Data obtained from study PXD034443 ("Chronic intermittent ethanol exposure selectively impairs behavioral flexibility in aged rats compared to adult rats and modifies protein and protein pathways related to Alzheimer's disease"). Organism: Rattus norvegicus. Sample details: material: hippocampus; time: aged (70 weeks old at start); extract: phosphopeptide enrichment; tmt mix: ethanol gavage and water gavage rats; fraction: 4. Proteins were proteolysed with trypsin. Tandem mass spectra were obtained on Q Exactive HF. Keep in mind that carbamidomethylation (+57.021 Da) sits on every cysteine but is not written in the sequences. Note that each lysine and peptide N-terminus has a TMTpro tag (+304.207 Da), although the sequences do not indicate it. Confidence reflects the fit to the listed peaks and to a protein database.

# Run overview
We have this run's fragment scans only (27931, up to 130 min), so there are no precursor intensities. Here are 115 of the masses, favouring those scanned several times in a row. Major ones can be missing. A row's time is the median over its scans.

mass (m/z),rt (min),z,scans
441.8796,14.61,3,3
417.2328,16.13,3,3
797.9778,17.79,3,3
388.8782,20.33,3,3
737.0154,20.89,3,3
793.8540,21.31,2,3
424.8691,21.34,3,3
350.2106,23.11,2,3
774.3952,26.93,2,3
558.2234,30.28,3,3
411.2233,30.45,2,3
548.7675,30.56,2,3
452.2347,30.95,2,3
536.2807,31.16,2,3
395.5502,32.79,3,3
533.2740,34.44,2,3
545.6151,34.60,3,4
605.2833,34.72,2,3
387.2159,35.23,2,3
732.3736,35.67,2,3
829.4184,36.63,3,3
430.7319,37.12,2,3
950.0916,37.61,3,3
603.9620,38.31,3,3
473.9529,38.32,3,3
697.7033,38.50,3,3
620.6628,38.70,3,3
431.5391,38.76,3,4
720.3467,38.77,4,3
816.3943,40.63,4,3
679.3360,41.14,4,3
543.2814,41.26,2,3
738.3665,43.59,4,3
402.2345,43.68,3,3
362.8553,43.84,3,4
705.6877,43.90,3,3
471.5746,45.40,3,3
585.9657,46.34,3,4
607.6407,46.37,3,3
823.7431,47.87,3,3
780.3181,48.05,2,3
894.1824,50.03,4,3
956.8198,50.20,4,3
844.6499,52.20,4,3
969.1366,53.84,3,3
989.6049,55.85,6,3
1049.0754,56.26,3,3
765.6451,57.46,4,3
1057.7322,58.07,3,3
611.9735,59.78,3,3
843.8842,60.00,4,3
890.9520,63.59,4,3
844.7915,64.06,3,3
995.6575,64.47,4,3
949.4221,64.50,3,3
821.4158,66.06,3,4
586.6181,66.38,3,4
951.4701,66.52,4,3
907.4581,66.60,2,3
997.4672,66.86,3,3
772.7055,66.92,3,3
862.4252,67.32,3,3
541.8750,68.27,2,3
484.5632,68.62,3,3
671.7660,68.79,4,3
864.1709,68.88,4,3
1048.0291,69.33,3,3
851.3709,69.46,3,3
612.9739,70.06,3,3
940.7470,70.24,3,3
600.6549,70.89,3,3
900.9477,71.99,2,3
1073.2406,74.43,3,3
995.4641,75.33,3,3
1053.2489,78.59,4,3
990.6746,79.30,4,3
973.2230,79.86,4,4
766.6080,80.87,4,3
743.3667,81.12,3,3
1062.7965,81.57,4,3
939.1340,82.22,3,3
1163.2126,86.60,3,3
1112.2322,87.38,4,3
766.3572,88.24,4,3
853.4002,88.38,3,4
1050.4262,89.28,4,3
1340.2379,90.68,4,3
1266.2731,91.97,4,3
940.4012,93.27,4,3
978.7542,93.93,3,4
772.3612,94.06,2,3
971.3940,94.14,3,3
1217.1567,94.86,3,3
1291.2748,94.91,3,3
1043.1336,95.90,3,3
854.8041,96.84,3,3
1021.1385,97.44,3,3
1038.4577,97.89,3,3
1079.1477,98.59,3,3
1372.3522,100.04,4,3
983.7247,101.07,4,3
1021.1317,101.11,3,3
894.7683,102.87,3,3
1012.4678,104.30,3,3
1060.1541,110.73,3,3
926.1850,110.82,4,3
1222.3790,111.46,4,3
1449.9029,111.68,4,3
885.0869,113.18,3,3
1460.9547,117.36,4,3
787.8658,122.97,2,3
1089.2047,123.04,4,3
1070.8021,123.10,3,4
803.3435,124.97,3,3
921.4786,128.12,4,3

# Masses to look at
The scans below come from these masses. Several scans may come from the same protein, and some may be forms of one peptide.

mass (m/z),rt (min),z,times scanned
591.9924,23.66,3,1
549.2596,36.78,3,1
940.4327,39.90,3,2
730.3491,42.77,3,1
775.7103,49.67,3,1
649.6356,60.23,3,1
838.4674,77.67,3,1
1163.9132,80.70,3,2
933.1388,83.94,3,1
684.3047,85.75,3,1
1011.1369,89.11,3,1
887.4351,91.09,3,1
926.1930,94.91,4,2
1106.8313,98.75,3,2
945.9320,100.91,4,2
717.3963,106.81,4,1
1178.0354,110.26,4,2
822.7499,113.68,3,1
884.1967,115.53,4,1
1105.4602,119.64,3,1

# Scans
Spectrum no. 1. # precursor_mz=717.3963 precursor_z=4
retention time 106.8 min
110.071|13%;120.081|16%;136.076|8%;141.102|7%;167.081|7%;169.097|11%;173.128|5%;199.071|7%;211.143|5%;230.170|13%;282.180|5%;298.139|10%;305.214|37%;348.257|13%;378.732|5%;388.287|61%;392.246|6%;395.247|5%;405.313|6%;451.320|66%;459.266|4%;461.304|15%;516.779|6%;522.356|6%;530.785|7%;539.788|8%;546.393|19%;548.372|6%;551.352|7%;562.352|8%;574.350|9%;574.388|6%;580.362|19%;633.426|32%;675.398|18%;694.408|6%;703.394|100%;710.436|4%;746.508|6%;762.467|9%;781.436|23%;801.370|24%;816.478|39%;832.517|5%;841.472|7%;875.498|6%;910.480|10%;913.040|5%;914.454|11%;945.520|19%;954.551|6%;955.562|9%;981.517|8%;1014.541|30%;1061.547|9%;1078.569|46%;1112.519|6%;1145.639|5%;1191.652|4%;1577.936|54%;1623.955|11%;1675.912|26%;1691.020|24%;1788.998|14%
Ion assignments:
mz,ion
451.320,y1 +K
580.362,y2 +E
694.408,y3 +N
781.436,y4 +S
910.480,y5 +E
981.517,y6 +A
1078.569,y7 +P
539.788,y7^2+
1191.652,y8 +L
1623.955,y9 +K
392.246,b1 +S
801.370,b4 +LS[Phospho]E
914.454,b5 +L
1675.912,b9
1788.998,b10 +L
562.352,y2-H2O
1061.547,y7-NH3
530.785,y7-H2O^2+
574.350,b3-H3PO4
703.394,b4-H3PO4
816.478,b5-H3PO4
945.520,b6-H3PO4
1112.519,b7-H2O
1145.639,b8-H3PO4
1577.936,b9-H3PO4
1691.020,b10-H3PO4
141.102,int. PA-CO
169.097,int. PA
211.143,int. LP
282.180,int. LPA
298.139,int. PAE
546.393,int. LK
633.426,int. SLK
746.508,int. SLKL
762.467,int. ESLK
305.214,tag ion
Likeliest peptide: SLS[Phospho]ELESLKLPAESNEK
Assignment confidence: very likely, 95%
Also possible: none in contention
Source protein: Oxysterol-binding protein (Osbp, D4A9D8)

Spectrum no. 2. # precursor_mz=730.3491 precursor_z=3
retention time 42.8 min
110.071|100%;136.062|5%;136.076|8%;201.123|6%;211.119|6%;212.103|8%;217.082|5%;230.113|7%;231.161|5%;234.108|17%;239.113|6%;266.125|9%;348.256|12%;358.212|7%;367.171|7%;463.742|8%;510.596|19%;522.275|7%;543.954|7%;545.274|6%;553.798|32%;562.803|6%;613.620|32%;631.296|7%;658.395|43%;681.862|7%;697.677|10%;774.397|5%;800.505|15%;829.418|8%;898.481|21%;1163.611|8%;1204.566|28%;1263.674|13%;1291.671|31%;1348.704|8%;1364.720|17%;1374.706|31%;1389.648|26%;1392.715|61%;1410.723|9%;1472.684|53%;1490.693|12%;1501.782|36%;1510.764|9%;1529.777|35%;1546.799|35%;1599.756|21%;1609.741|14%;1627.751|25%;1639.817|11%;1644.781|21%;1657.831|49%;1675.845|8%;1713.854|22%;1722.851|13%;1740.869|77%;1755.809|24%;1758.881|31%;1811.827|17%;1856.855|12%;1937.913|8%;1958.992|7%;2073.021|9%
Ion assignments:
mz,ion
234.108,y2 +TN
231.161,b1^2+ +R
463.742,b5^2+
545.274,b6^2+ +Y
1204.566,b7 +D
631.296,b8^2+ +G
1389.648,b9 +Q
1490.693,b10 +T
1627.751,b11 +H
1755.809,b12 +Q
1856.855,b13 +T
217.082,y2-NH3
658.395,b3-H3PO4
358.212,b4-H3PO4^2+
553.798,b7-H3PO4^2+
1163.611,b8-H3PO4
1291.671,b9-H3PO4
1392.715,b10-H3PO4
1472.684,b10-H2O
1529.777,b11-H3PO4
1609.741,b11-H2O
1657.831,b12-H3PO4
829.418,b12-H3PO4^2+
1758.881,b13-H3PO4
1937.913,b14-H2O
1958.992,b15-H3PO4
1599.756,a11
201.123,int. TV
211.119,int. TH-CO
212.103,int. QT-H2O
230.113,int. QT
239.113,int. TH
266.125,int. HQ
367.171,int. QTH
110.071,immonium H
136.076,immonium Y
Likeliest peptide: RQS[Phospho]GLYDGQTHQTVTN
Assignment confidence: near certain, 99%
Also possible: none in contention
Source protein: Formin-binding protein 1 (Fnbp1, Q8R511)

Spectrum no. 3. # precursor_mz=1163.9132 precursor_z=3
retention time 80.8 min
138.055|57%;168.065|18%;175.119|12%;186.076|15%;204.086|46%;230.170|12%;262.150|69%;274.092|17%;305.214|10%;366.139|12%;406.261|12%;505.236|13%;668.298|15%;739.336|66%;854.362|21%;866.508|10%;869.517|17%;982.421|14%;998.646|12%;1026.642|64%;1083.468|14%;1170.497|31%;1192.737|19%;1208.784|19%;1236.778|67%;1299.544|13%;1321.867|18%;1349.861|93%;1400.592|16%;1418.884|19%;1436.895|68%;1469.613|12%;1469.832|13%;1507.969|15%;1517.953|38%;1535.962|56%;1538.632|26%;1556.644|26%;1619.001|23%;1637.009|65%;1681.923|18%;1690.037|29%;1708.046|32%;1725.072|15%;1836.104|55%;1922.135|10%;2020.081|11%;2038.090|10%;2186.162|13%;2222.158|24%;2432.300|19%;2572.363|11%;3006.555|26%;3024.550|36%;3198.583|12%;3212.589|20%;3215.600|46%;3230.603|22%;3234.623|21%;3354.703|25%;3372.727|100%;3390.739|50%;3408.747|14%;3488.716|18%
Ion assignments:
mz,ion
175.119,y1 +R
262.150,y2 +S
505.236,y4 +QD
668.298,y5 +Y
739.336,y6 +A
854.362,y7 +D
982.421,y8 +Q
1083.468,y9 +T
1170.497,y10 +S
1299.544,y11 +E
1400.592,y12 +T
406.261,b1 +T
1026.642,b4 +TSK
1236.778,b6 +PL
1349.861,b7 +I
1436.895,b8 +S
1535.962,b9 +V
1637.009,b10 +T
1708.046,b11 +A
1836.104,b12 +Q
1469.613,y13-H3PO4
1556.644,y14-H3PO4
1418.884,b8-H2O
1517.953,b9-H2O
1619.001,b10-H2O
1690.037,b11-H2O
998.646,a4
1208.784,a6
1321.867,a7
1507.969,a9
305.214,tag ion
Likeliest peptide: TTSKPLISVTAQSS[Phospho]TESTQDAYQDSR
Assignment confidence: very likely, 90%
Also possible: none in contention
Source protein: Disks large-associated protein 2 (Dlgap2, P97837)

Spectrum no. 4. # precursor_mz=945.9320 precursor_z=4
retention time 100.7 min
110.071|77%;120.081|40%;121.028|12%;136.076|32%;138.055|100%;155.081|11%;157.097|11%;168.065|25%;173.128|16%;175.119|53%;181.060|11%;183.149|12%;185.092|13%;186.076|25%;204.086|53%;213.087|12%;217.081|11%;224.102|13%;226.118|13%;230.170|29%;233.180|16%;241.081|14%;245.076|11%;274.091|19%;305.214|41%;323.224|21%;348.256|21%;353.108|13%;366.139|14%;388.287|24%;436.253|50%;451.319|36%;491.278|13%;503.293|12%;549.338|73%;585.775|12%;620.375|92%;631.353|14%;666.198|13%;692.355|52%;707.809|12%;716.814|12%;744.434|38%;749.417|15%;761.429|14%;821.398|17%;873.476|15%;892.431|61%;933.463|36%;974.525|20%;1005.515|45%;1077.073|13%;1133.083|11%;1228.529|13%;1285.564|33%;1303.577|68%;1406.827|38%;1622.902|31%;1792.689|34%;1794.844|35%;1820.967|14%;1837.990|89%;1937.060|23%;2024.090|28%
Ion assignments:
mz,ion
175.119,y1 +R
503.293,y4 +NTL
631.353,y5 +Q
744.434,y6 +L
873.476,y7 +E
974.525,y8 +T
1406.827,y9 +K
761.429,y10^2+ +D
1622.902,y11 +T
1837.990,y13 +SQ
1937.060,y14 +V
2024.090,y15 +S
1077.073,y16^2+ +E
436.253,b1 +M
549.338,b2 +L
620.375,b3 +A
749.417,b4 +E
1820.967,y13-NH3
1133.083,y17-NH3^2+
933.463,b6-H3PO4
305.214,tag ion
Likeliest peptide: MLAES[Phospho]DES[Phospho]GDEESVSQTDKTELQNTLR
Assignment confidence: very likely, 95%
Also possible: none in contention
Source protein: Oxysterol-binding protein (Osbp, D4A9D8)

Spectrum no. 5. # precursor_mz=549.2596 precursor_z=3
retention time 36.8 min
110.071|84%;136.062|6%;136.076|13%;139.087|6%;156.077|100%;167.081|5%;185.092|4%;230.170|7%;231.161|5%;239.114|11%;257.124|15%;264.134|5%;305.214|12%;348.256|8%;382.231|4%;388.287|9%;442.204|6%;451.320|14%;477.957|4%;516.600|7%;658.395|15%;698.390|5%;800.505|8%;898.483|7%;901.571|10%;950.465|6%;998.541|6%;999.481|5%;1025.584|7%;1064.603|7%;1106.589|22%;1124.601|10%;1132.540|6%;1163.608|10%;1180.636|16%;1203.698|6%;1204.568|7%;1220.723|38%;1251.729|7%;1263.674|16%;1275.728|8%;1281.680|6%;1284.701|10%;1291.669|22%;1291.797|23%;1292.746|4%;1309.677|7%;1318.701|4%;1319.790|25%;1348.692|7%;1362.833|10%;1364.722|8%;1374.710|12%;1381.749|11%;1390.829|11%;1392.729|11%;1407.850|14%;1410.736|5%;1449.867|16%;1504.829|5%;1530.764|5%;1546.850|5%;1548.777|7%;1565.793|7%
Ion assignments:
mz,ion
156.077,y1 +H
257.124,y2 +T
442.204,y4 +GQ
231.161,b1^2+ +R
1204.568,b7
239.114,y2-H2O
658.395,b3-H3PO4
1106.589,b7-H3PO4
1163.608,b8-H3PO4
1291.669,b9-H3PO4
1392.729,b10-H3PO4
516.600,parent-H3PO4^3+
110.071,immonium H
136.076,immonium Y
305.214,tag ion
Likeliest peptide: RQS[Phospho]GLYDGQTH
Assignment confidence: near certain, 98%
Also possible: none in contention
Source protein: Formin-binding protein 1 (Fnbp1, Q8R511)

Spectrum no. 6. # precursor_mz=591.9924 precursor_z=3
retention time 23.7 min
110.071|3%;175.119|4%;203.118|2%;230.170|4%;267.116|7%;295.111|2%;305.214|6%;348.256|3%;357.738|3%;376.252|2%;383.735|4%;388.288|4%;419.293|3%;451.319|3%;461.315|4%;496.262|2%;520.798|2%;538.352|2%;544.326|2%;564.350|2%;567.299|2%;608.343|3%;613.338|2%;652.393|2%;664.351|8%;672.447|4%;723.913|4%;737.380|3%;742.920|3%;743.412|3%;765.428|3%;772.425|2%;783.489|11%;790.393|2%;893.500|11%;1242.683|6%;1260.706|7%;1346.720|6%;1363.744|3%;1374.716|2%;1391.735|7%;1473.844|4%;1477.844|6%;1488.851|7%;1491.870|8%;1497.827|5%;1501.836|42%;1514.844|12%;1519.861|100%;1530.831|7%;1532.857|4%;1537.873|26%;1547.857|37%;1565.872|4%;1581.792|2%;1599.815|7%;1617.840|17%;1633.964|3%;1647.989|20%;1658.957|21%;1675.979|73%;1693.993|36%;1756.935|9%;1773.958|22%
Ion assignments:
mz,ion
451.319,y1 +K
538.352,y2 +S
652.393,y3 +N
893.500,y6 +PGS
461.315,b1 +R
357.738,b3^2+ +PR
608.343,y9-H3PO4^2+
783.489,b4-H3PO4
613.338,b9-H3PO4^2+
1773.958,parent
305.214,tag ion
Likeliest peptide: RPRS[Phospho]PGSNSK
Assignment confidence: very likely, 90%
Also possible: none in contention
Source protein: General transcription factor II-I (Gtf2i, Q5U2Y1)

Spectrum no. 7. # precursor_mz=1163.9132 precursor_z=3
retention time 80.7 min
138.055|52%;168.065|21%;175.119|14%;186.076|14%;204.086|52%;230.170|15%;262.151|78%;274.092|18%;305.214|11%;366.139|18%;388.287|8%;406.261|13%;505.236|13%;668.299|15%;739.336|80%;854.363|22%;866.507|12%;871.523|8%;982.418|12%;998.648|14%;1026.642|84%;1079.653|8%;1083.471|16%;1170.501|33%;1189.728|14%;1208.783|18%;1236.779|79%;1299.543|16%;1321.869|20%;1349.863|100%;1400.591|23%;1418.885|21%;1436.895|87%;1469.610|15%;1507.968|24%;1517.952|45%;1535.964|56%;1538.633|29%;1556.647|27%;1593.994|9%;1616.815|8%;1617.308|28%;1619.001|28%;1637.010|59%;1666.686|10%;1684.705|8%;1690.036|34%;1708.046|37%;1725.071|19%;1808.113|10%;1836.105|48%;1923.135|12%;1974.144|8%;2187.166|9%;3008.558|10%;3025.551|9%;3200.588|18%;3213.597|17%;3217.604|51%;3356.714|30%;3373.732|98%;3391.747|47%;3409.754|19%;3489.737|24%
Same precursor as scan 3 and at about the same time. The peaks in common include scan 3's y5, y6, y7, y8, y9, y10, y11 and y12.
Ion assignments:
mz,ion
175.119,y1 +R
262.151,y2 +S
505.236,y4 +QD
668.299,y5 +Y
739.336,y6 +A
854.363,y7 +D
982.418,y8 +Q
1083.471,y9 +T
1170.501,y10 +S
1299.543,y11 +E
1400.591,y12 +T
406.261,b1 +T
1026.642,b4 +TSK
1236.779,b6 +PL
1349.863,b7 +I
1436.895,b8 +S
1535.964,b9 +V
1637.010,b10 +T
1708.046,b11 +A
1836.105,b12 +Q
1923.135,b13 +S
1469.610,y13-H3PO4
1556.647,y14-H3PO4
1684.705,y15-H3PO4
1418.885,b8-H2O
1517.952,b9-H2O
1619.001,b10-H2O
1690.036,b11-H2O
3217.604,b25-H3PO4
998.648,a4
1208.783,a6
1321.869,a7
1507.968,a9
1808.113,a12
3489.737,parent
305.214,tag ion
Likeliest peptide: TTSKPLISVTAQSS[Phospho]TESTQDAYQDSR
Assignment confidence: very likely, 95%
Also possible: none in contention
Source protein: Disks large-associated protein 2 (Dlgap2, P97837)

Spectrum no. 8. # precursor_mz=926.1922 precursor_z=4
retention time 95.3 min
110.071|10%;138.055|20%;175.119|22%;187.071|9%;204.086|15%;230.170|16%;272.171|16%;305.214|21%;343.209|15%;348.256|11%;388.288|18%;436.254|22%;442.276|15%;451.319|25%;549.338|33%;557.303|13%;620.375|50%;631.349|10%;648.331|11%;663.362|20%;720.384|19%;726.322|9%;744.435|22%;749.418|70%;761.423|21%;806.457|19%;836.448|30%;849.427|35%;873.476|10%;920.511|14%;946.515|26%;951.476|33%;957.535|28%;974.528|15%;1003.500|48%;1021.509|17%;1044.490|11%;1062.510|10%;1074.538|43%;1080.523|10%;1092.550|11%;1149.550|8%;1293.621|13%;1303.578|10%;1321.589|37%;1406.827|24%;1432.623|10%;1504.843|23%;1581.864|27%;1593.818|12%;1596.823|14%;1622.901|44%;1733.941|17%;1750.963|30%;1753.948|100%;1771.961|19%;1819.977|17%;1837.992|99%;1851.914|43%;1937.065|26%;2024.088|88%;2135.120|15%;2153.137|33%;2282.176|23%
Ion assignments:
mz,ion
175.119,y1 +R
631.349,y5
744.435,y6 +L
873.476,y7 +E
974.528,y8 +T
1406.827,y9 +K
761.423,y10^2+ +D
1622.901,y11 +T
1750.963,y12 +Q
1837.992,y13 +S
1937.065,y14 +V
2024.088,y15 +S
2153.137,y16 +E
2282.176,y17 +E
436.254,b1 +M
549.338,b2 +L
620.375,b3 +A
749.418,b4 +E
836.448,b5 +S
951.476,b6 +D
1080.523,b7 +E
1733.941,y12-NH3
1819.977,y13-H2O
2135.120,y16-H2O
1062.510,b7-H2O
1149.550,b8-H3PO4
1321.589,b10-H3PO4
305.214,tag ion
Likeliest peptide: MLAESDES[Phospho]GDEESVSQTDKTELQNTLR picked at isotope +1
Assignment confidence: near certain, 99%
Also possible: none in contention
Source protein: Oxysterol-binding protein (Osbp, D4A9D8)

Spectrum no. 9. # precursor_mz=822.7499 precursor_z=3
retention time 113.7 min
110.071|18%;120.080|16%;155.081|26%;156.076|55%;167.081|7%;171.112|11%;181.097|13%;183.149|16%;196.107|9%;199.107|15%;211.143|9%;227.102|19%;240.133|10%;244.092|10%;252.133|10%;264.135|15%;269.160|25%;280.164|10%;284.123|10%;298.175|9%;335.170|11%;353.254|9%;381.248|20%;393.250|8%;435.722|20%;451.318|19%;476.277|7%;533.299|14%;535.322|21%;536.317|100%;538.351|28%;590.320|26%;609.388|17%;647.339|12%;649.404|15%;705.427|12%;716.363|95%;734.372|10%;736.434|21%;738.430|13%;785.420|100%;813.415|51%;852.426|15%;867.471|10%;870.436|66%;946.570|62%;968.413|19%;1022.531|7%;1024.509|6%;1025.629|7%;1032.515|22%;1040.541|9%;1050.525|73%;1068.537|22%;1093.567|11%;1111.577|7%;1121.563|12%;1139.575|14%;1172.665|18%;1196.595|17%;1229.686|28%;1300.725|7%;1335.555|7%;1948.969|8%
Ion assignments:
mz,ion
156.076,y1 +H
269.160,y2 +L
536.317,y5 +PGI
649.404,y6 +L
736.434,y7 +S
946.570,y9 +PL
1172.665,y11 +PE
1229.686,y12 +G
1300.725,y13 +A
476.277,b3 +GGG
533.299,b4 +G
590.320,b5 +G
647.339,b6 +G
968.413,b9 +S[Phospho]PG
716.363,b7-H3PO4
813.415,b8-H3PO4
870.436,b9-H3PO4
1068.537,b11-H3PO4
1139.575,b12-H3PO4
1196.595,b13-H3PO4
155.081,int. PG
171.112,int. GI
181.097,int. PT-H2O
183.149,int. PL-CO
199.107,int. PT
211.143,int. PL
227.102,int. PE
252.133,int. PGP
280.164,int. PLS-H2O
284.123,int. GPE
298.175,int. PLS
381.248,int. LPGI
110.071,immonium H
Likeliest peptide: GGGGGGS[Phospho]PGPTAGPEPLSLPGILH
Assignment confidence: near certain, 99%
Also possible: none in contention
Source protein: Striatin 4 (Strn4, A0A8I6AK86)

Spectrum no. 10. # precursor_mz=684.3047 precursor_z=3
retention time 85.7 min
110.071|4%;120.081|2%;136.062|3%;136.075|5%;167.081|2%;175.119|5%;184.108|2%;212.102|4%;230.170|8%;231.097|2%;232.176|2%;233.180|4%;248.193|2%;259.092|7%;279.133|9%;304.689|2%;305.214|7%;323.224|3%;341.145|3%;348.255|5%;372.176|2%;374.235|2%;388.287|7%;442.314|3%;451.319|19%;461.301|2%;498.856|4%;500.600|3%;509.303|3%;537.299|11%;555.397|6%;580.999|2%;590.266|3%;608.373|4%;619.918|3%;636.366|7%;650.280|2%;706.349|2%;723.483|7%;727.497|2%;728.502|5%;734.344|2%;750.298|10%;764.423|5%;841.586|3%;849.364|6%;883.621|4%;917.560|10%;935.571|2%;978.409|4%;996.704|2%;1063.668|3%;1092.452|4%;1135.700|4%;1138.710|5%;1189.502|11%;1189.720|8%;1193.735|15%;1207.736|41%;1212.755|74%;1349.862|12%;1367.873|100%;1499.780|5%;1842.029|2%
Ion assignments:
mz,ion
175.119,y1 +R
590.266,y4 +NWD
750.298,y5 +C
849.364,y6 +V
978.409,y7 +E
1092.452,y8 +N
1189.502,y9 +P
734.344,b3 +S[Phospho]YV
650.280,y10-H2O^2+
537.299,b2-H3PO4
636.366,b3-H3PO4
764.423,b4-H3PO4
706.349,a3
136.075,immonium Y
305.214,tag ion
Likeliest peptide: S[Phospho]YVQPNEVCNWDR
Assignment confidence: very likely, 90%
Also possible: none in contention
Source protein: Myeloid-associated differentiation marker (Myadm, Q6VBQ5)

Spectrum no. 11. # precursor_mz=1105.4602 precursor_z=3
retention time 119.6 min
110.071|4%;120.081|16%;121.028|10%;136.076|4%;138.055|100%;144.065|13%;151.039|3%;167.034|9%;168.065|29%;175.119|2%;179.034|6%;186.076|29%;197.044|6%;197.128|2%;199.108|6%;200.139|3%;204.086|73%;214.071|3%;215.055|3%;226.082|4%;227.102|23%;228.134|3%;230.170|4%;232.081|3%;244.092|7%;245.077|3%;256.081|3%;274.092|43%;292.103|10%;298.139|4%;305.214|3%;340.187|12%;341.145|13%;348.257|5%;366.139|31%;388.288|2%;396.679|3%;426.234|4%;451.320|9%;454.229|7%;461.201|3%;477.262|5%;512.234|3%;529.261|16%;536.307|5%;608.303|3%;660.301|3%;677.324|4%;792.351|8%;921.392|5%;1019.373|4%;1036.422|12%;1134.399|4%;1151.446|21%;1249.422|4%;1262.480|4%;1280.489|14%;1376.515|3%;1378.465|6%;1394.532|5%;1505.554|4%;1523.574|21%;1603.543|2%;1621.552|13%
Ion assignments:
mz,ion
529.261,y5
660.301,y6 +M
477.262,b2 +GD
608.303,b3 +M
1019.373,b6 +S[Phospho]DE
1134.399,b7 +D
1249.422,b8 +D
1378.465,b9 +E
1621.552,b11 +NE
512.234,y5-NH3
677.324,b4-H3PO4
792.351,b5-H3PO4
921.392,b6-H3PO4
1036.422,b7-H3PO4
1151.446,b8-H3PO4
1280.489,b9-H3PO4
1394.532,b10-H3PO4
1523.574,b11-H3PO4
1603.543,b11-H2O
298.139,int. APE
340.187,int. PEI
341.145,int. PEN
454.229,int. PENL
120.081,immonium F
305.214,tag ion
Likeliest peptide: GDMS[Phospho]DEDDENEFFDAPEIITMPENLG
Assignment confidence: very likely, 90%
Also possible: none in contention
Source protein: Oxysterol-binding protein (Osbp, D4A9D8)

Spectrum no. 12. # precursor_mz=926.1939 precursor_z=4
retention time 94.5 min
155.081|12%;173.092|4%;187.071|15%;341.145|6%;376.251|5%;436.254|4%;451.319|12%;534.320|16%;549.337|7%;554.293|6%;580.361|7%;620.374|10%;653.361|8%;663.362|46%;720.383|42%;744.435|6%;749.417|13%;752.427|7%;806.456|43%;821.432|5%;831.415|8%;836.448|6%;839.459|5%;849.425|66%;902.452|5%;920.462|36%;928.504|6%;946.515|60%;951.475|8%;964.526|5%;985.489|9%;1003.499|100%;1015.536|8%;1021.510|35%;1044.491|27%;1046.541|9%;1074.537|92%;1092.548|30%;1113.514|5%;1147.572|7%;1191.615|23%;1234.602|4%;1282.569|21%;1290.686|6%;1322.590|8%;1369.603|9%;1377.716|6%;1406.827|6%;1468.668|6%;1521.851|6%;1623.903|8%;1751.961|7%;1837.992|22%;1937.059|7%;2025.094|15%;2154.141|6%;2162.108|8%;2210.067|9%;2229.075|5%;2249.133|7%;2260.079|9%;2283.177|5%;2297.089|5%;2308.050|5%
Ion assignments:
mz,ion
744.435,y6
1406.827,y9 +KTE
1521.851,y10 +D
1837.992,y13 +SQT
1937.059,y14 +V
436.254,b1 +M
549.337,b2 +L
620.374,b3 +A
749.417,b4 +E
836.448,b5 +S
951.475,b6 +D
752.427,y10-H2O^2+
Likeliest peptide: MLAESDES[Phospho]GDEESVSQTDKTELQNTLR picked at isotope +1
Assignment confidence: toss-up, 55%
Also possible: MLAESDESGDEES[Phospho]VSQTDKTELQNTLR picked at isotope +1 (long shot, 30%)
These differ only in where the modification sits.
Source protein: Oxysterol-binding protein (Osbp, D4A9D8)

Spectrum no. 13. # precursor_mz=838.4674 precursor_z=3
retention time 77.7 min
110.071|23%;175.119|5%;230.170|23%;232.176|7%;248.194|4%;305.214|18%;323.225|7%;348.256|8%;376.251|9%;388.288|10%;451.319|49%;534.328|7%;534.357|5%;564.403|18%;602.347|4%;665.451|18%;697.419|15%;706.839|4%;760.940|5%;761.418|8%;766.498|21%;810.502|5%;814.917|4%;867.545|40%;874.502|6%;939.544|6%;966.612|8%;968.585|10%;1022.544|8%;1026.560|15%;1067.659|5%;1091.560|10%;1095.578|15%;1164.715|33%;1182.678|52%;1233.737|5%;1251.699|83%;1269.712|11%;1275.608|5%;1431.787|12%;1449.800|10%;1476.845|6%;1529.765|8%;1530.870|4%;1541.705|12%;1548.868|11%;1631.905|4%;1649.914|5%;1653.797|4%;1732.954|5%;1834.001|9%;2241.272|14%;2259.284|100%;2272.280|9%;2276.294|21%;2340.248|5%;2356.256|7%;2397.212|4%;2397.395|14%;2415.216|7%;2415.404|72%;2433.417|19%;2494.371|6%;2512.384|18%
Ion assignments:
mz,ion
451.319,y1 +K
564.403,y2 +L
665.451,y3 +T
766.498,y4 +T
867.545,y5 +T
966.612,y6 +V
1164.715,y8 +PT
376.251,b1 +A
968.585,b3 +CK
1067.659,b4 +V
534.328,b4^2+
1182.678,b5 +D
1233.737,y9-H3PO4
1251.699,b6-H3PO4
1449.800,b8-H3PO4
1529.765,b8-H2O
1548.868,b9-H3PO4
814.917,b9-H2O^2+
1649.914,b10-H3PO4
348.256,a1
305.214,tag ion
Likeliest peptide: ACKVDS[Phospho]PTVTTTLK
Assignment confidence: likely, 80%
Also possible: ACKVDSPT[Phospho]VTTTLK (long shot, 20%)
These differ only in where the modification sits.
Source protein: Kinesin light chain 1 (Klc1, P37285)

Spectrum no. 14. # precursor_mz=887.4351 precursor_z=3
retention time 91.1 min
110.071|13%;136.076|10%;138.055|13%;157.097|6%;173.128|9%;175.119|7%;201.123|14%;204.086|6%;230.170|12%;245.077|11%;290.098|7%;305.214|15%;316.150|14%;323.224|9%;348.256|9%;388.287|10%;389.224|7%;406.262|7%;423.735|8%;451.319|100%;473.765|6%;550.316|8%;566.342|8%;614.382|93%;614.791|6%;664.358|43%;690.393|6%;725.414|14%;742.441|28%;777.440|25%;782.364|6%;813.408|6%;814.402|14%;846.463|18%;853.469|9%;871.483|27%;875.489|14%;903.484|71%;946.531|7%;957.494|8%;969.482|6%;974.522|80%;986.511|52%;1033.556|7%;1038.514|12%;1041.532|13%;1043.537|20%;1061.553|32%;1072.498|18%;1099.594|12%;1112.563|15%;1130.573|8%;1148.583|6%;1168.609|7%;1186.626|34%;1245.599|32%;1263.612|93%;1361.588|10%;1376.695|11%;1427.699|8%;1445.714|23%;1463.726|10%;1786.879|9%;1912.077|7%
Ion assignments:
mz,ion
451.319,y1 +K
614.382,y2 +Y
742.441,y3 +Q
871.483,y4 +E
986.511,y5 +D
1099.594,y6 +L
1186.626,y7 +S
406.262,b1 +T
550.316,b3 +GS
664.358,b4 +N
777.440,b5 +I
1072.498,b8 +S[Phospho]GA
1361.588,b11 +SSD
725.414,y3-NH3
853.469,y4-H2O
969.482,y5-NH3
1168.609,y7-H2O
846.463,b6-H3PO4
903.484,b7-H3PO4
974.522,b8-H3PO4
1061.553,b9-H3PO4
1148.583,b10-H3PO4
1263.612,b11-H3PO4
1376.695,b12-H3PO4
1463.726,b13-H3PO4
173.128,int. IS-CO
201.123,int. IS
245.077,int. DE
290.098,int. SSD
316.150,int. SDI
136.076,immonium Y
305.214,tag ion
Likeliest peptide: TGSNIS[Phospho]GASSDISLDEQYK
Assignment confidence: near certain, 99%
Also possible: none in contention
Source protein: Oxysterol-binding protein (Osbp, D4A9D8)

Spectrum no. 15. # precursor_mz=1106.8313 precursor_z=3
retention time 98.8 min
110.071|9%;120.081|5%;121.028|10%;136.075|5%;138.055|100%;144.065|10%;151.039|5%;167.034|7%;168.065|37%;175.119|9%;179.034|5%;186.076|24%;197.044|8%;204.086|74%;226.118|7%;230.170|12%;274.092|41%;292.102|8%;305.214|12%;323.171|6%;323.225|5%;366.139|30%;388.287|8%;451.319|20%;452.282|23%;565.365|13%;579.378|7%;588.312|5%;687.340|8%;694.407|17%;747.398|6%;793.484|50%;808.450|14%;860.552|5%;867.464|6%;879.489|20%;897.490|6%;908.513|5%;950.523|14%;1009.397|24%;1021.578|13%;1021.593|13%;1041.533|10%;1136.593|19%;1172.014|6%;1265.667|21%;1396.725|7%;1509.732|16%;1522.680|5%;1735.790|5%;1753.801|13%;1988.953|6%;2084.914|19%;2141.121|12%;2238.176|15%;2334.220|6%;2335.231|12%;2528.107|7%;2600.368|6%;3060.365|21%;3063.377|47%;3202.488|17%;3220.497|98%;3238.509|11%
Ion assignments:
mz,ion
451.319,y1 +K
793.484,y4 +GRE
908.513,y5 +D
1021.593,y6 +I
1265.667,y8 +ED
1509.732,y10 +ED
1753.801,y12 +ED
452.282,b1 +F
565.365,b2 +L
694.407,b3 +E
808.450,b4 +N
879.489,b5 +A
950.523,b6 +A
1136.593,b8 +AD
1735.790,y12-H2O
120.081,immonium F
305.214,tag ion
Likeliest peptide: FLENAAADFS[Phospho]DEDEDEDIDGREK
Assignment confidence: near certain, 99%
Also possible: none in contention
Source protein: Striatin (Strn, P70483)

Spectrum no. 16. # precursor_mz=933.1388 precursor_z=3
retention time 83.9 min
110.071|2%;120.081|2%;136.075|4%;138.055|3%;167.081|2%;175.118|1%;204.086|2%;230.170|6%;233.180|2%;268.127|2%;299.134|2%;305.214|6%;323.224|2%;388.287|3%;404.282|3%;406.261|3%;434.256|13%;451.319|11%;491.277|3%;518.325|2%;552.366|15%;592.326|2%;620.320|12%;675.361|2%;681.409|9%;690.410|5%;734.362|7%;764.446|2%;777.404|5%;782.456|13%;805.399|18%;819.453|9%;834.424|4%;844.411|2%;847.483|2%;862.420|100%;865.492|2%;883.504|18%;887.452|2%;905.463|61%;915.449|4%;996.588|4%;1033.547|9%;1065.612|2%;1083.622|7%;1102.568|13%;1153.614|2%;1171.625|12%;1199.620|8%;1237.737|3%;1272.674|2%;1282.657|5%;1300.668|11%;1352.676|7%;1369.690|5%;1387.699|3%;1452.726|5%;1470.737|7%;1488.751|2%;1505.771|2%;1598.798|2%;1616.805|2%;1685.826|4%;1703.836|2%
Ion assignments:
mz,ion
451.319,y1 +K
552.366,y2 +T
681.409,y3 +E
782.456,y4 +T
883.504,y5 +T
996.588,y6 +L
1083.622,y7 +S
404.282,b1 +V
518.325,b2 +N
690.410,b4 +TA
819.453,b5 +E
1033.547,b7 +DV
764.446,y4-H2O
865.492,y5-H2O
1065.612,y7-H2O
1102.568,b8-H3PO4
1199.620,b9-H3PO4
1300.668,b10-H3PO4
1387.699,b11-H3PO4
1488.751,b12-H3PO4
1616.805,b13-H3PO4
1703.836,b14-H3PO4
305.214,tag ion
Likeliest peptide: VNTAEDVS[Phospho]PTSTQSLTTETK
Assignment confidence: very likely, 95%
Also possible: none in contention
Source protein: TATA element modulatory factor 1 (Tmf1, A0A0G2JZ48)

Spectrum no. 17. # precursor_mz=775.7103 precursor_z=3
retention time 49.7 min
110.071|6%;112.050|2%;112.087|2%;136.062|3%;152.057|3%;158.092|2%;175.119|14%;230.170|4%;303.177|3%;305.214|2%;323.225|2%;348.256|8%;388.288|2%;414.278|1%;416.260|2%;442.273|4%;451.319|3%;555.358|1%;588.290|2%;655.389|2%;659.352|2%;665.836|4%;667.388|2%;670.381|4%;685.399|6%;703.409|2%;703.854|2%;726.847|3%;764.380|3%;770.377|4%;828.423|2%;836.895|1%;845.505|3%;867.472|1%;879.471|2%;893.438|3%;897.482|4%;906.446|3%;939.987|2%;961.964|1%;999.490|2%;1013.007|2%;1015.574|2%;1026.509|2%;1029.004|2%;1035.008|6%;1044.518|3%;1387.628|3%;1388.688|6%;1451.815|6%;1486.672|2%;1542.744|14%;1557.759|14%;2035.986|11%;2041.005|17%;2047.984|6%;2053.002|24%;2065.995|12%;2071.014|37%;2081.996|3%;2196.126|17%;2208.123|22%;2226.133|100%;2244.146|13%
Ion assignments:
mz,ion
175.119,y1 +R
303.177,y2 +Q
416.260,y3 +I
442.273,b1 +H
555.358,b2 +L
670.381,b3 +D
665.836,b9^2+
1542.744,b11 +PD
828.423,b12^2+ +I
158.092,y1-NH3
685.399,y6-H3PO4
897.482,y8-H3PO4
1557.759,y14-H3PO4
836.895,y15-H3PO4^2+
893.438,y16-H3PO4^2+
906.446,b14-H3PO4^2+
414.278,a1
110.071,immonium H
112.087,immonium R-NH3
305.214,tag ion
Likeliest peptide: HLDSSSNERPDISS[Phospho]IQR
Assignment confidence: toss-up, 55%
Also possible: HLDSSSNERPDIS[Phospho]SIQR (toss-up, 40%)
These differ only in where the modification sits.
Source protein: Cytosolic purine 5'-nucleotidase (Nt5c2, D3ZMY7)

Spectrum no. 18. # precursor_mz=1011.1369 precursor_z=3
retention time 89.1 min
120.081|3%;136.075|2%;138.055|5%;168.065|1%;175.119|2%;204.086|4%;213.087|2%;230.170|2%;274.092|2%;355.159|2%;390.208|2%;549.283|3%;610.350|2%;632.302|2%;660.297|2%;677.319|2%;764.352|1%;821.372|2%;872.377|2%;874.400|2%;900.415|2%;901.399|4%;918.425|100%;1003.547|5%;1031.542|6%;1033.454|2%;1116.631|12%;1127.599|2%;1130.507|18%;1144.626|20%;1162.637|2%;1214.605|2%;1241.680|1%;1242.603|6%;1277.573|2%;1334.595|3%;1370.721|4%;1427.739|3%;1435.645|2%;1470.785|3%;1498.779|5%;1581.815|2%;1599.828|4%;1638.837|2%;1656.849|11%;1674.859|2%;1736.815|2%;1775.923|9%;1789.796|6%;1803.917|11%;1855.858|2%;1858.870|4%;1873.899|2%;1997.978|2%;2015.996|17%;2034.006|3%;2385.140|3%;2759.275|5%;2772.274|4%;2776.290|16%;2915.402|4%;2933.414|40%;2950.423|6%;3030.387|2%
Ion assignments:
mz,ion
175.119,y1 +R
390.208,y3 +NT
677.319,y6 +TGE
764.352,y7 +S
821.372,y8 +G
918.425,y9 +P
1033.454,y10 +D
1130.507,y11 +P
1277.573,y12 +F
1334.595,y13 +G
1435.645,y14 +T
1789.796,y18
549.283,b2 +ED
872.377,b4 +S[Phospho]R
1242.603,b8
660.297,y6-NH3
900.415,y9-H2O
901.399,y9-NH3
2385.140,y24-H3PO4
1031.542,b7-H3PO4
1144.626,b8-H3PO4
1241.680,b9-H3PO4
1370.721,b10-H3PO4
1427.739,b11-H3PO4
1498.779,b12-H3PO4
1599.828,b13-H3PO4
1656.849,b14-H3PO4
1736.815,b14-H2O
1803.917,b15-H3PO4
1214.605,a8
213.087,int. PD
355.159,int. PEGA
120.081,immonium F
Likeliest peptide: EDS[Phospho]RGSLIPEGATGFPDPGSTGENTR
Assignment confidence: toss-up, 55%
Also possible: EDSRGS[Phospho]LIPEGATGFPDPGSTGENTR (toss-up, 40%)
These differ only in where the modification sits.
Source protein: Dedicator of cytokinesis 11 (Dock11, A0A0G2JV16)

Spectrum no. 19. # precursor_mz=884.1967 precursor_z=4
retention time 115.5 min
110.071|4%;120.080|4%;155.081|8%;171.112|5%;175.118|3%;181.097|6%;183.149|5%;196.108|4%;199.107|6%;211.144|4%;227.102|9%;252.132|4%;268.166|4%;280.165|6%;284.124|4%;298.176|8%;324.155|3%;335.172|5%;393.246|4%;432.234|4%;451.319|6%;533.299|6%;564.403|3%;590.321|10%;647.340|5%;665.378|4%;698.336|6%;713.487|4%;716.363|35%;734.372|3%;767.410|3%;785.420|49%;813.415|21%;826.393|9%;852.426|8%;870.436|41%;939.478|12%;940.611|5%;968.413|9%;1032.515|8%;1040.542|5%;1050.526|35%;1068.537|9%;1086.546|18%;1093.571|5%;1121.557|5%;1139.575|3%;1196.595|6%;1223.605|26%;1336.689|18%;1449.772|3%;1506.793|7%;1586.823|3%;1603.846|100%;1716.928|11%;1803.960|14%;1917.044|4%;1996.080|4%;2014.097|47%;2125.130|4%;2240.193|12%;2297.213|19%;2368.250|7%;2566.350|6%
Against scan 9, this peptide measures about 1067.53 Da heavier. Shared peaks include scan 9's b4, b5, b6 and b9. Moved by the same mass: that scan's y1 to 1223.605 (y9 here), y2 to 1336.689 (y10 here), y5 to 1603.846 (y13 here), y6 to 1716.928 (y14 here), y7 to 1803.960 (y15 here).
Ion assignments:
mz,ion
175.118,y1 +R
432.234,y3 +WA
698.336,y5 +HE
826.393,y6 +Q
939.478,y7 +I
1086.546,y8 +F
1223.605,y9 +H
1336.689,y10 +L
1449.772,y11 +I
1506.793,y12 +G
1603.846,y13 +P
1716.928,y14 +L
1803.960,y15 +S
1917.044,y16 +L
2014.097,y17 +P
2240.193,y19 +PE
2297.213,y20 +G
2368.250,y21 +A
2566.350,y23 +PT
533.299,b4
590.321,b5 +G
647.340,b6 +G
968.413,b9 +S[Phospho]PG
1586.823,y13-NH3
1996.080,y17-H2O
2125.130,y18-H2O
716.363,b7-H3PO4
813.415,b8-H3PO4
870.436,b9-H3PO4
1068.537,b11-H3PO4
1139.575,b12-H3PO4
1196.595,b13-H3PO4
155.081,int. PG
171.112,int. GI
181.097,int. PT-H2O
183.149,int. PL-CO
199.107,int. PT
211.144,int. PL
227.102,int. PE
252.132,int. PGP
268.166,int. LPG
280.165,int. PLS-H2O
284.124,int. GPE
298.176,int. PLS
324.155,int. PEP
665.378,int. PGILHF
110.071,immonium H
120.080,immonium F
Likeliest peptide: GGGGGGS[Phospho]PGPTAGPEPLSLPGILHFIQHEWAR
Assignment confidence: near certain, 99%
Also possible: none in contention
Source protein: Striatin 4 (Strn4, A0A8I6AK86)

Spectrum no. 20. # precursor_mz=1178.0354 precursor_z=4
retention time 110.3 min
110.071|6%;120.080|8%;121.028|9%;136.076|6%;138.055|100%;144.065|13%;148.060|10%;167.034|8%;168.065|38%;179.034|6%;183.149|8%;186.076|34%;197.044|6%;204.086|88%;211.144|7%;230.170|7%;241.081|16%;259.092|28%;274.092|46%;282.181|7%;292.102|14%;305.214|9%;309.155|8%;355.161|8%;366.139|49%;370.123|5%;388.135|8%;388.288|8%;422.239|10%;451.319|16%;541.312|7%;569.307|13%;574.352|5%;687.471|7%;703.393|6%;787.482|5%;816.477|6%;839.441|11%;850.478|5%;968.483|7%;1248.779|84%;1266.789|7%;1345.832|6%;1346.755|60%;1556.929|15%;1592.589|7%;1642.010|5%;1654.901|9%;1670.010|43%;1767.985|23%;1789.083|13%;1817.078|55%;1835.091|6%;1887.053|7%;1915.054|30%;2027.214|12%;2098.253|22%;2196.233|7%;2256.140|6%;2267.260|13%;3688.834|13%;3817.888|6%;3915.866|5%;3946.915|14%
Ion assignments:
mz,ion
148.060,y1 +E
1346.755,b6
1654.901,b9 +PPN
1767.985,b10 +L
1915.054,b11 +F
2196.233,b14 +PLA
259.092,y2-H2O
388.135,y3-H2O
574.352,b3-H3PO4
703.393,b4-H3PO4
816.477,b5-H3PO4
1248.779,b6-H3PO4
1345.832,b7-H3PO4
1556.929,b9-H3PO4
1670.010,b10-H3PO4
1817.078,b11-H3PO4
2027.214,b13-H3PO4
2098.253,b14-H3PO4
1887.053,a11
282.181,int. PLA
309.155,int. PPN
355.161,int. PQE
422.239,int. PPNL
569.307,int. PPNLF
110.071,immonium H
120.080,immonium F
305.214,tag ion
Likeliest peptide: SIS[Phospho]EIKPPNLFPLAPQEITHCHDEDDDEEEEEEE
Assignment confidence: likely, 70%
Also possible: S[Phospho]ISEIKPPNLFPLAPQEITHCHDEDDDEEEEEEE (long shot, 15%)
These differ only in where the modification sits.
Source protein: Cytosolic purine 5'-nucleotidase (Nt5c2, D3ZMY7)

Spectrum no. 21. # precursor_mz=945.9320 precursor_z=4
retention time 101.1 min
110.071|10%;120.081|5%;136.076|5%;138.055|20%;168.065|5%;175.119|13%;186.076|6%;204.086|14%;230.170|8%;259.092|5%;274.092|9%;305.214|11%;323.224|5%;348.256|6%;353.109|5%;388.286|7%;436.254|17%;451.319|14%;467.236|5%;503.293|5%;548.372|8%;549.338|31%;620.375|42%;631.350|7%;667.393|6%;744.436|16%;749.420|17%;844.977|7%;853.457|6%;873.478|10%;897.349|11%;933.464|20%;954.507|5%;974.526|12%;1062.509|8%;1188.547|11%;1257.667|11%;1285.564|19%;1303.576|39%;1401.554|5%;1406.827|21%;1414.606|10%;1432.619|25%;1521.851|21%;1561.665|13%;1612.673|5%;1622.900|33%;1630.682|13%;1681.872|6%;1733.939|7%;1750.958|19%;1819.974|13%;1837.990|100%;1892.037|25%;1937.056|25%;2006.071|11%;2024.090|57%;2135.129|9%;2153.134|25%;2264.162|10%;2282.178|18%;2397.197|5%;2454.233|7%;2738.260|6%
The same precursor as scan 4 and at about the same time. Recurring here: that scan's y6, y7, y8, y9, y11, y13, y14 and y15.
Ion assignments:
mz,ion
175.119,y1 +R
503.293,y4 +NTL
631.350,y5 +Q
744.436,y6 +L
873.478,y7 +E
974.526,y8 +T
1406.827,y9 +K
1521.851,y10 +D
1622.900,y11 +T
1750.958,y12 +Q
1837.990,y13 +S
1937.056,y14 +V
2024.090,y15 +S
2153.134,y16 +E
2282.178,y17 +E
2397.197,y18 +D
2454.233,y19 +G
436.254,b1 +M
549.338,b2 +L
620.375,b3 +A
749.420,b4 +E
1733.939,y12-NH3
1819.974,y13-H2O
2006.071,y15-H2O
2135.129,y16-H2O
2264.162,y17-H2O
933.464,b6-H3PO4
1062.509,b7-H3PO4
1401.554,b10-H3PO4
259.092,int. EE
305.214,tag ion
Likeliest peptide: MLAES[Phospho]DES[Phospho]GDEESVSQTDKTELQNTLR
Assignment confidence: very likely, 95%
Also possible: none in contention
Source protein: Oxysterol-binding protein (Osbp, D4A9D8)

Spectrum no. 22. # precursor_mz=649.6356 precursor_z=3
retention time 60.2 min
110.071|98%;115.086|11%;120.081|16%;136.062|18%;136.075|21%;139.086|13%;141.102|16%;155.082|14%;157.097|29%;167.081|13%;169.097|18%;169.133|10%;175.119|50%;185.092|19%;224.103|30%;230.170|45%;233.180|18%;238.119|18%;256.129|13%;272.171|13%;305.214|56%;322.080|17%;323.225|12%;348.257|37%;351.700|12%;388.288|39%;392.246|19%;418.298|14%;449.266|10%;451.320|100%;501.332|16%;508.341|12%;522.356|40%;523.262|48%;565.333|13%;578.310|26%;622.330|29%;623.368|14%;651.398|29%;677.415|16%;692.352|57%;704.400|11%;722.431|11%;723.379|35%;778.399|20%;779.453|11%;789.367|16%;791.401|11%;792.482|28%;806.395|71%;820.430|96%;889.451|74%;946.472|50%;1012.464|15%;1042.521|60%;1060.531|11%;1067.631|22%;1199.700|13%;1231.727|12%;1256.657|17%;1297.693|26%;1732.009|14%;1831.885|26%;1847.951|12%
Ion assignments:
mz,ion
175.119,y1 +R
523.262,y4 +SNF
622.330,y5 +V
723.379,y6 +T
820.430,y7 +P
392.246,b1 +S
449.266,b2 +G
578.310,b3 +E
692.352,b4 +N
806.395,b5 +N
889.451,y8-H3PO4
946.472,y9-H3PO4
789.367,b5-NH3
778.399,a5
322.080,int. PGS[Phospho]
120.081,immonium F
305.214,tag ion
Likeliest peptide: SGENNPGS[Phospho]PTVSNFR
Assignment confidence: near certain, 99%
Also possible: none in contention
Source protein: RCG26937 (rCG_26937, A6HLR5)

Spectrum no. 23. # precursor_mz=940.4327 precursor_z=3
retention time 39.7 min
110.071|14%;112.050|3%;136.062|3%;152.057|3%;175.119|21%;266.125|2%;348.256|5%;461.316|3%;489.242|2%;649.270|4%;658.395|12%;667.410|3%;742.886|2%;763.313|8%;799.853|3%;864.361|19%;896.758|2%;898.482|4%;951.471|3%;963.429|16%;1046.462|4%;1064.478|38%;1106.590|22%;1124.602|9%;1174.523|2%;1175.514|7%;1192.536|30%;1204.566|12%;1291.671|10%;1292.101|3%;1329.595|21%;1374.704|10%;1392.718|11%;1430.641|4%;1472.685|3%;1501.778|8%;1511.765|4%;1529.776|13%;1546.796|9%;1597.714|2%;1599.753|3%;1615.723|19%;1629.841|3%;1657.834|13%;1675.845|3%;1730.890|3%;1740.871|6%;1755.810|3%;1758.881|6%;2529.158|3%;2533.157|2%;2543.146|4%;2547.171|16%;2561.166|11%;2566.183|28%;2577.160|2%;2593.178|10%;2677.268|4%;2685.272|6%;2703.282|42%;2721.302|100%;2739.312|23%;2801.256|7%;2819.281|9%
Relative to scan 2, the neutral mass is about 630.25 Da heavier. Recurring here: that scan's b7 and b12. Moved by the same mass: that scan's y2 to 864.361 (y7 here).
Ion assignments:
mz,ion
175.119,y1 +R
489.242,y4 +AQD
649.270,y5 +C
763.313,y6 +N
864.361,y7 +T
963.429,y8 +V
1064.478,y9 +T
1192.536,y10 +Q
1329.595,y11 +H
1430.641,y12 +T
1615.723,y14 +GQ
461.316,b1 +R
1204.566,b7
1755.810,b12
1046.462,y9-H2O
1174.523,y10-H2O
1175.514,y10-NH3
1597.714,y14-H2O
799.853,y14-NH3^2+
658.395,b3-H3PO4
1106.590,b7-H3PO4
1291.671,b9-H3PO4
1392.718,b10-H3PO4
1472.685,b10-H2O
1529.776,b11-H3PO4
1657.834,b12-H3PO4
1758.881,b13-H3PO4
2547.171,b20-H3PO4
2819.281,parent
266.125,int. HQ
110.071,immonium H
Likeliest peptide: RQS[Phospho]GLYDGQTHQTVTNCAQDR
Assignment confidence: near certain, 99%
Also possible: none in contention
Source protein: Formin-binding protein 1 (Fnbp1, Q8R511)

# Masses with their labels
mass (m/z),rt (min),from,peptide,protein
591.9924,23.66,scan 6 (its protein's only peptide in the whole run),RPRS[Phospho]PGSNSK,Gtf2i (rests on one peptide)
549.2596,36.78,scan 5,RQS[Phospho]GLYDGQTH,Fnbp1
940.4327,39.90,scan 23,RQS[Phospho]GLYDGQTHQTVTNCAQDR,Fnbp1
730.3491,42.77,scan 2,RQS[Phospho]GLYDGQTHQTVTN,Fnbp1
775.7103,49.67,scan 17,HLDSSSNERPDISS[Phospho]IQR (site uncertain),Nt5c2
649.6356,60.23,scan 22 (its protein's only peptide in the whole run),SGENNPGS[Phospho]PTVSNFR,RCG26937 (A6HLR5) (rests on one peptide)
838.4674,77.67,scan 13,ACKVDS[Phospho]PTVTTTLK (site uncertain),Klc1
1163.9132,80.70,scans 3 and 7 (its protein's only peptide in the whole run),TTSKPLISVTAQSS[Phospho]TESTQDAYQDSR,Dlgap2 (rests on one peptide)
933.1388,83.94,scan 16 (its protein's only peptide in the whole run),VNTAEDVS[Phospho]PTSTQSLTTETK,Tmf1 (rests on one peptide)
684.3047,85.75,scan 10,S[Phospho]YVQPNEVCNWDR,Myadm
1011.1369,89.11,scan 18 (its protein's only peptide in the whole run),EDS[Phospho]RGSLIPEGATGFPDPGSTGENTR (site uncertain),Dock11 (rests on one peptide)
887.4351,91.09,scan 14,TGSNIS[Phospho]GASSDISLDEQYK,Osbp
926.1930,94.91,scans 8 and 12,MLAESDES[Phospho]GDEESVSQTDKTELQNTLR picked at isotope +1,Osbp
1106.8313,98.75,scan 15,FLENAAADFS[Phospho]DEDEDEDIDGREK,Strn
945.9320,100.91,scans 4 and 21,MLAES[Phospho]DES[Phospho]GDEESVSQTDKTELQNTLR,Osbp
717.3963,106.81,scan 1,SLS[Phospho]ELESLKLPAESNEK,Osbp
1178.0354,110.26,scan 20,SIS[Phospho]EIKPPNLFPLAPQEITHCHDEDDDEEEEEEE (site uncertain),Nt5c2
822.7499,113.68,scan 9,GGGGGGS[Phospho]PGPTAGPEPLSLPGILH,Strn4
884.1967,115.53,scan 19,GGGGGGS[Phospho]PGPTAGPEPLSLPGILHFIQHEWAR,Strn4
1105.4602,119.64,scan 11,GDMS[Phospho]DEDDENEFFDAPEIITMPENLG,Osbp

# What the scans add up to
- Scans 1, 4, 8, 11, 12, 14 and 21: 4 peptides of Oxysterol-binding protein (Osbp, D4A9D8). These scans cover residues 184-210, 236-252, 346-371 and 375-393 of its 805 residues.
- Scans 2, 5 and 23: 3 peptides of Formin-binding protein 1 (Fnbp1, Q8R511). These scans cover residues 494-514 of its 616 residues.
- Scans 9 and 19: 2 peptides of Striatin 4 (Strn4, A0A8I6AK86). These scans cover residues 46-77 of its 759 residues.
- Scans 17 and 20: 2 peptides of Cytosolic purine 5'-nucleotidase (Nt5c2, D3ZMY7). These scans cover residues 405-421 and 527-560 of its 560 residues.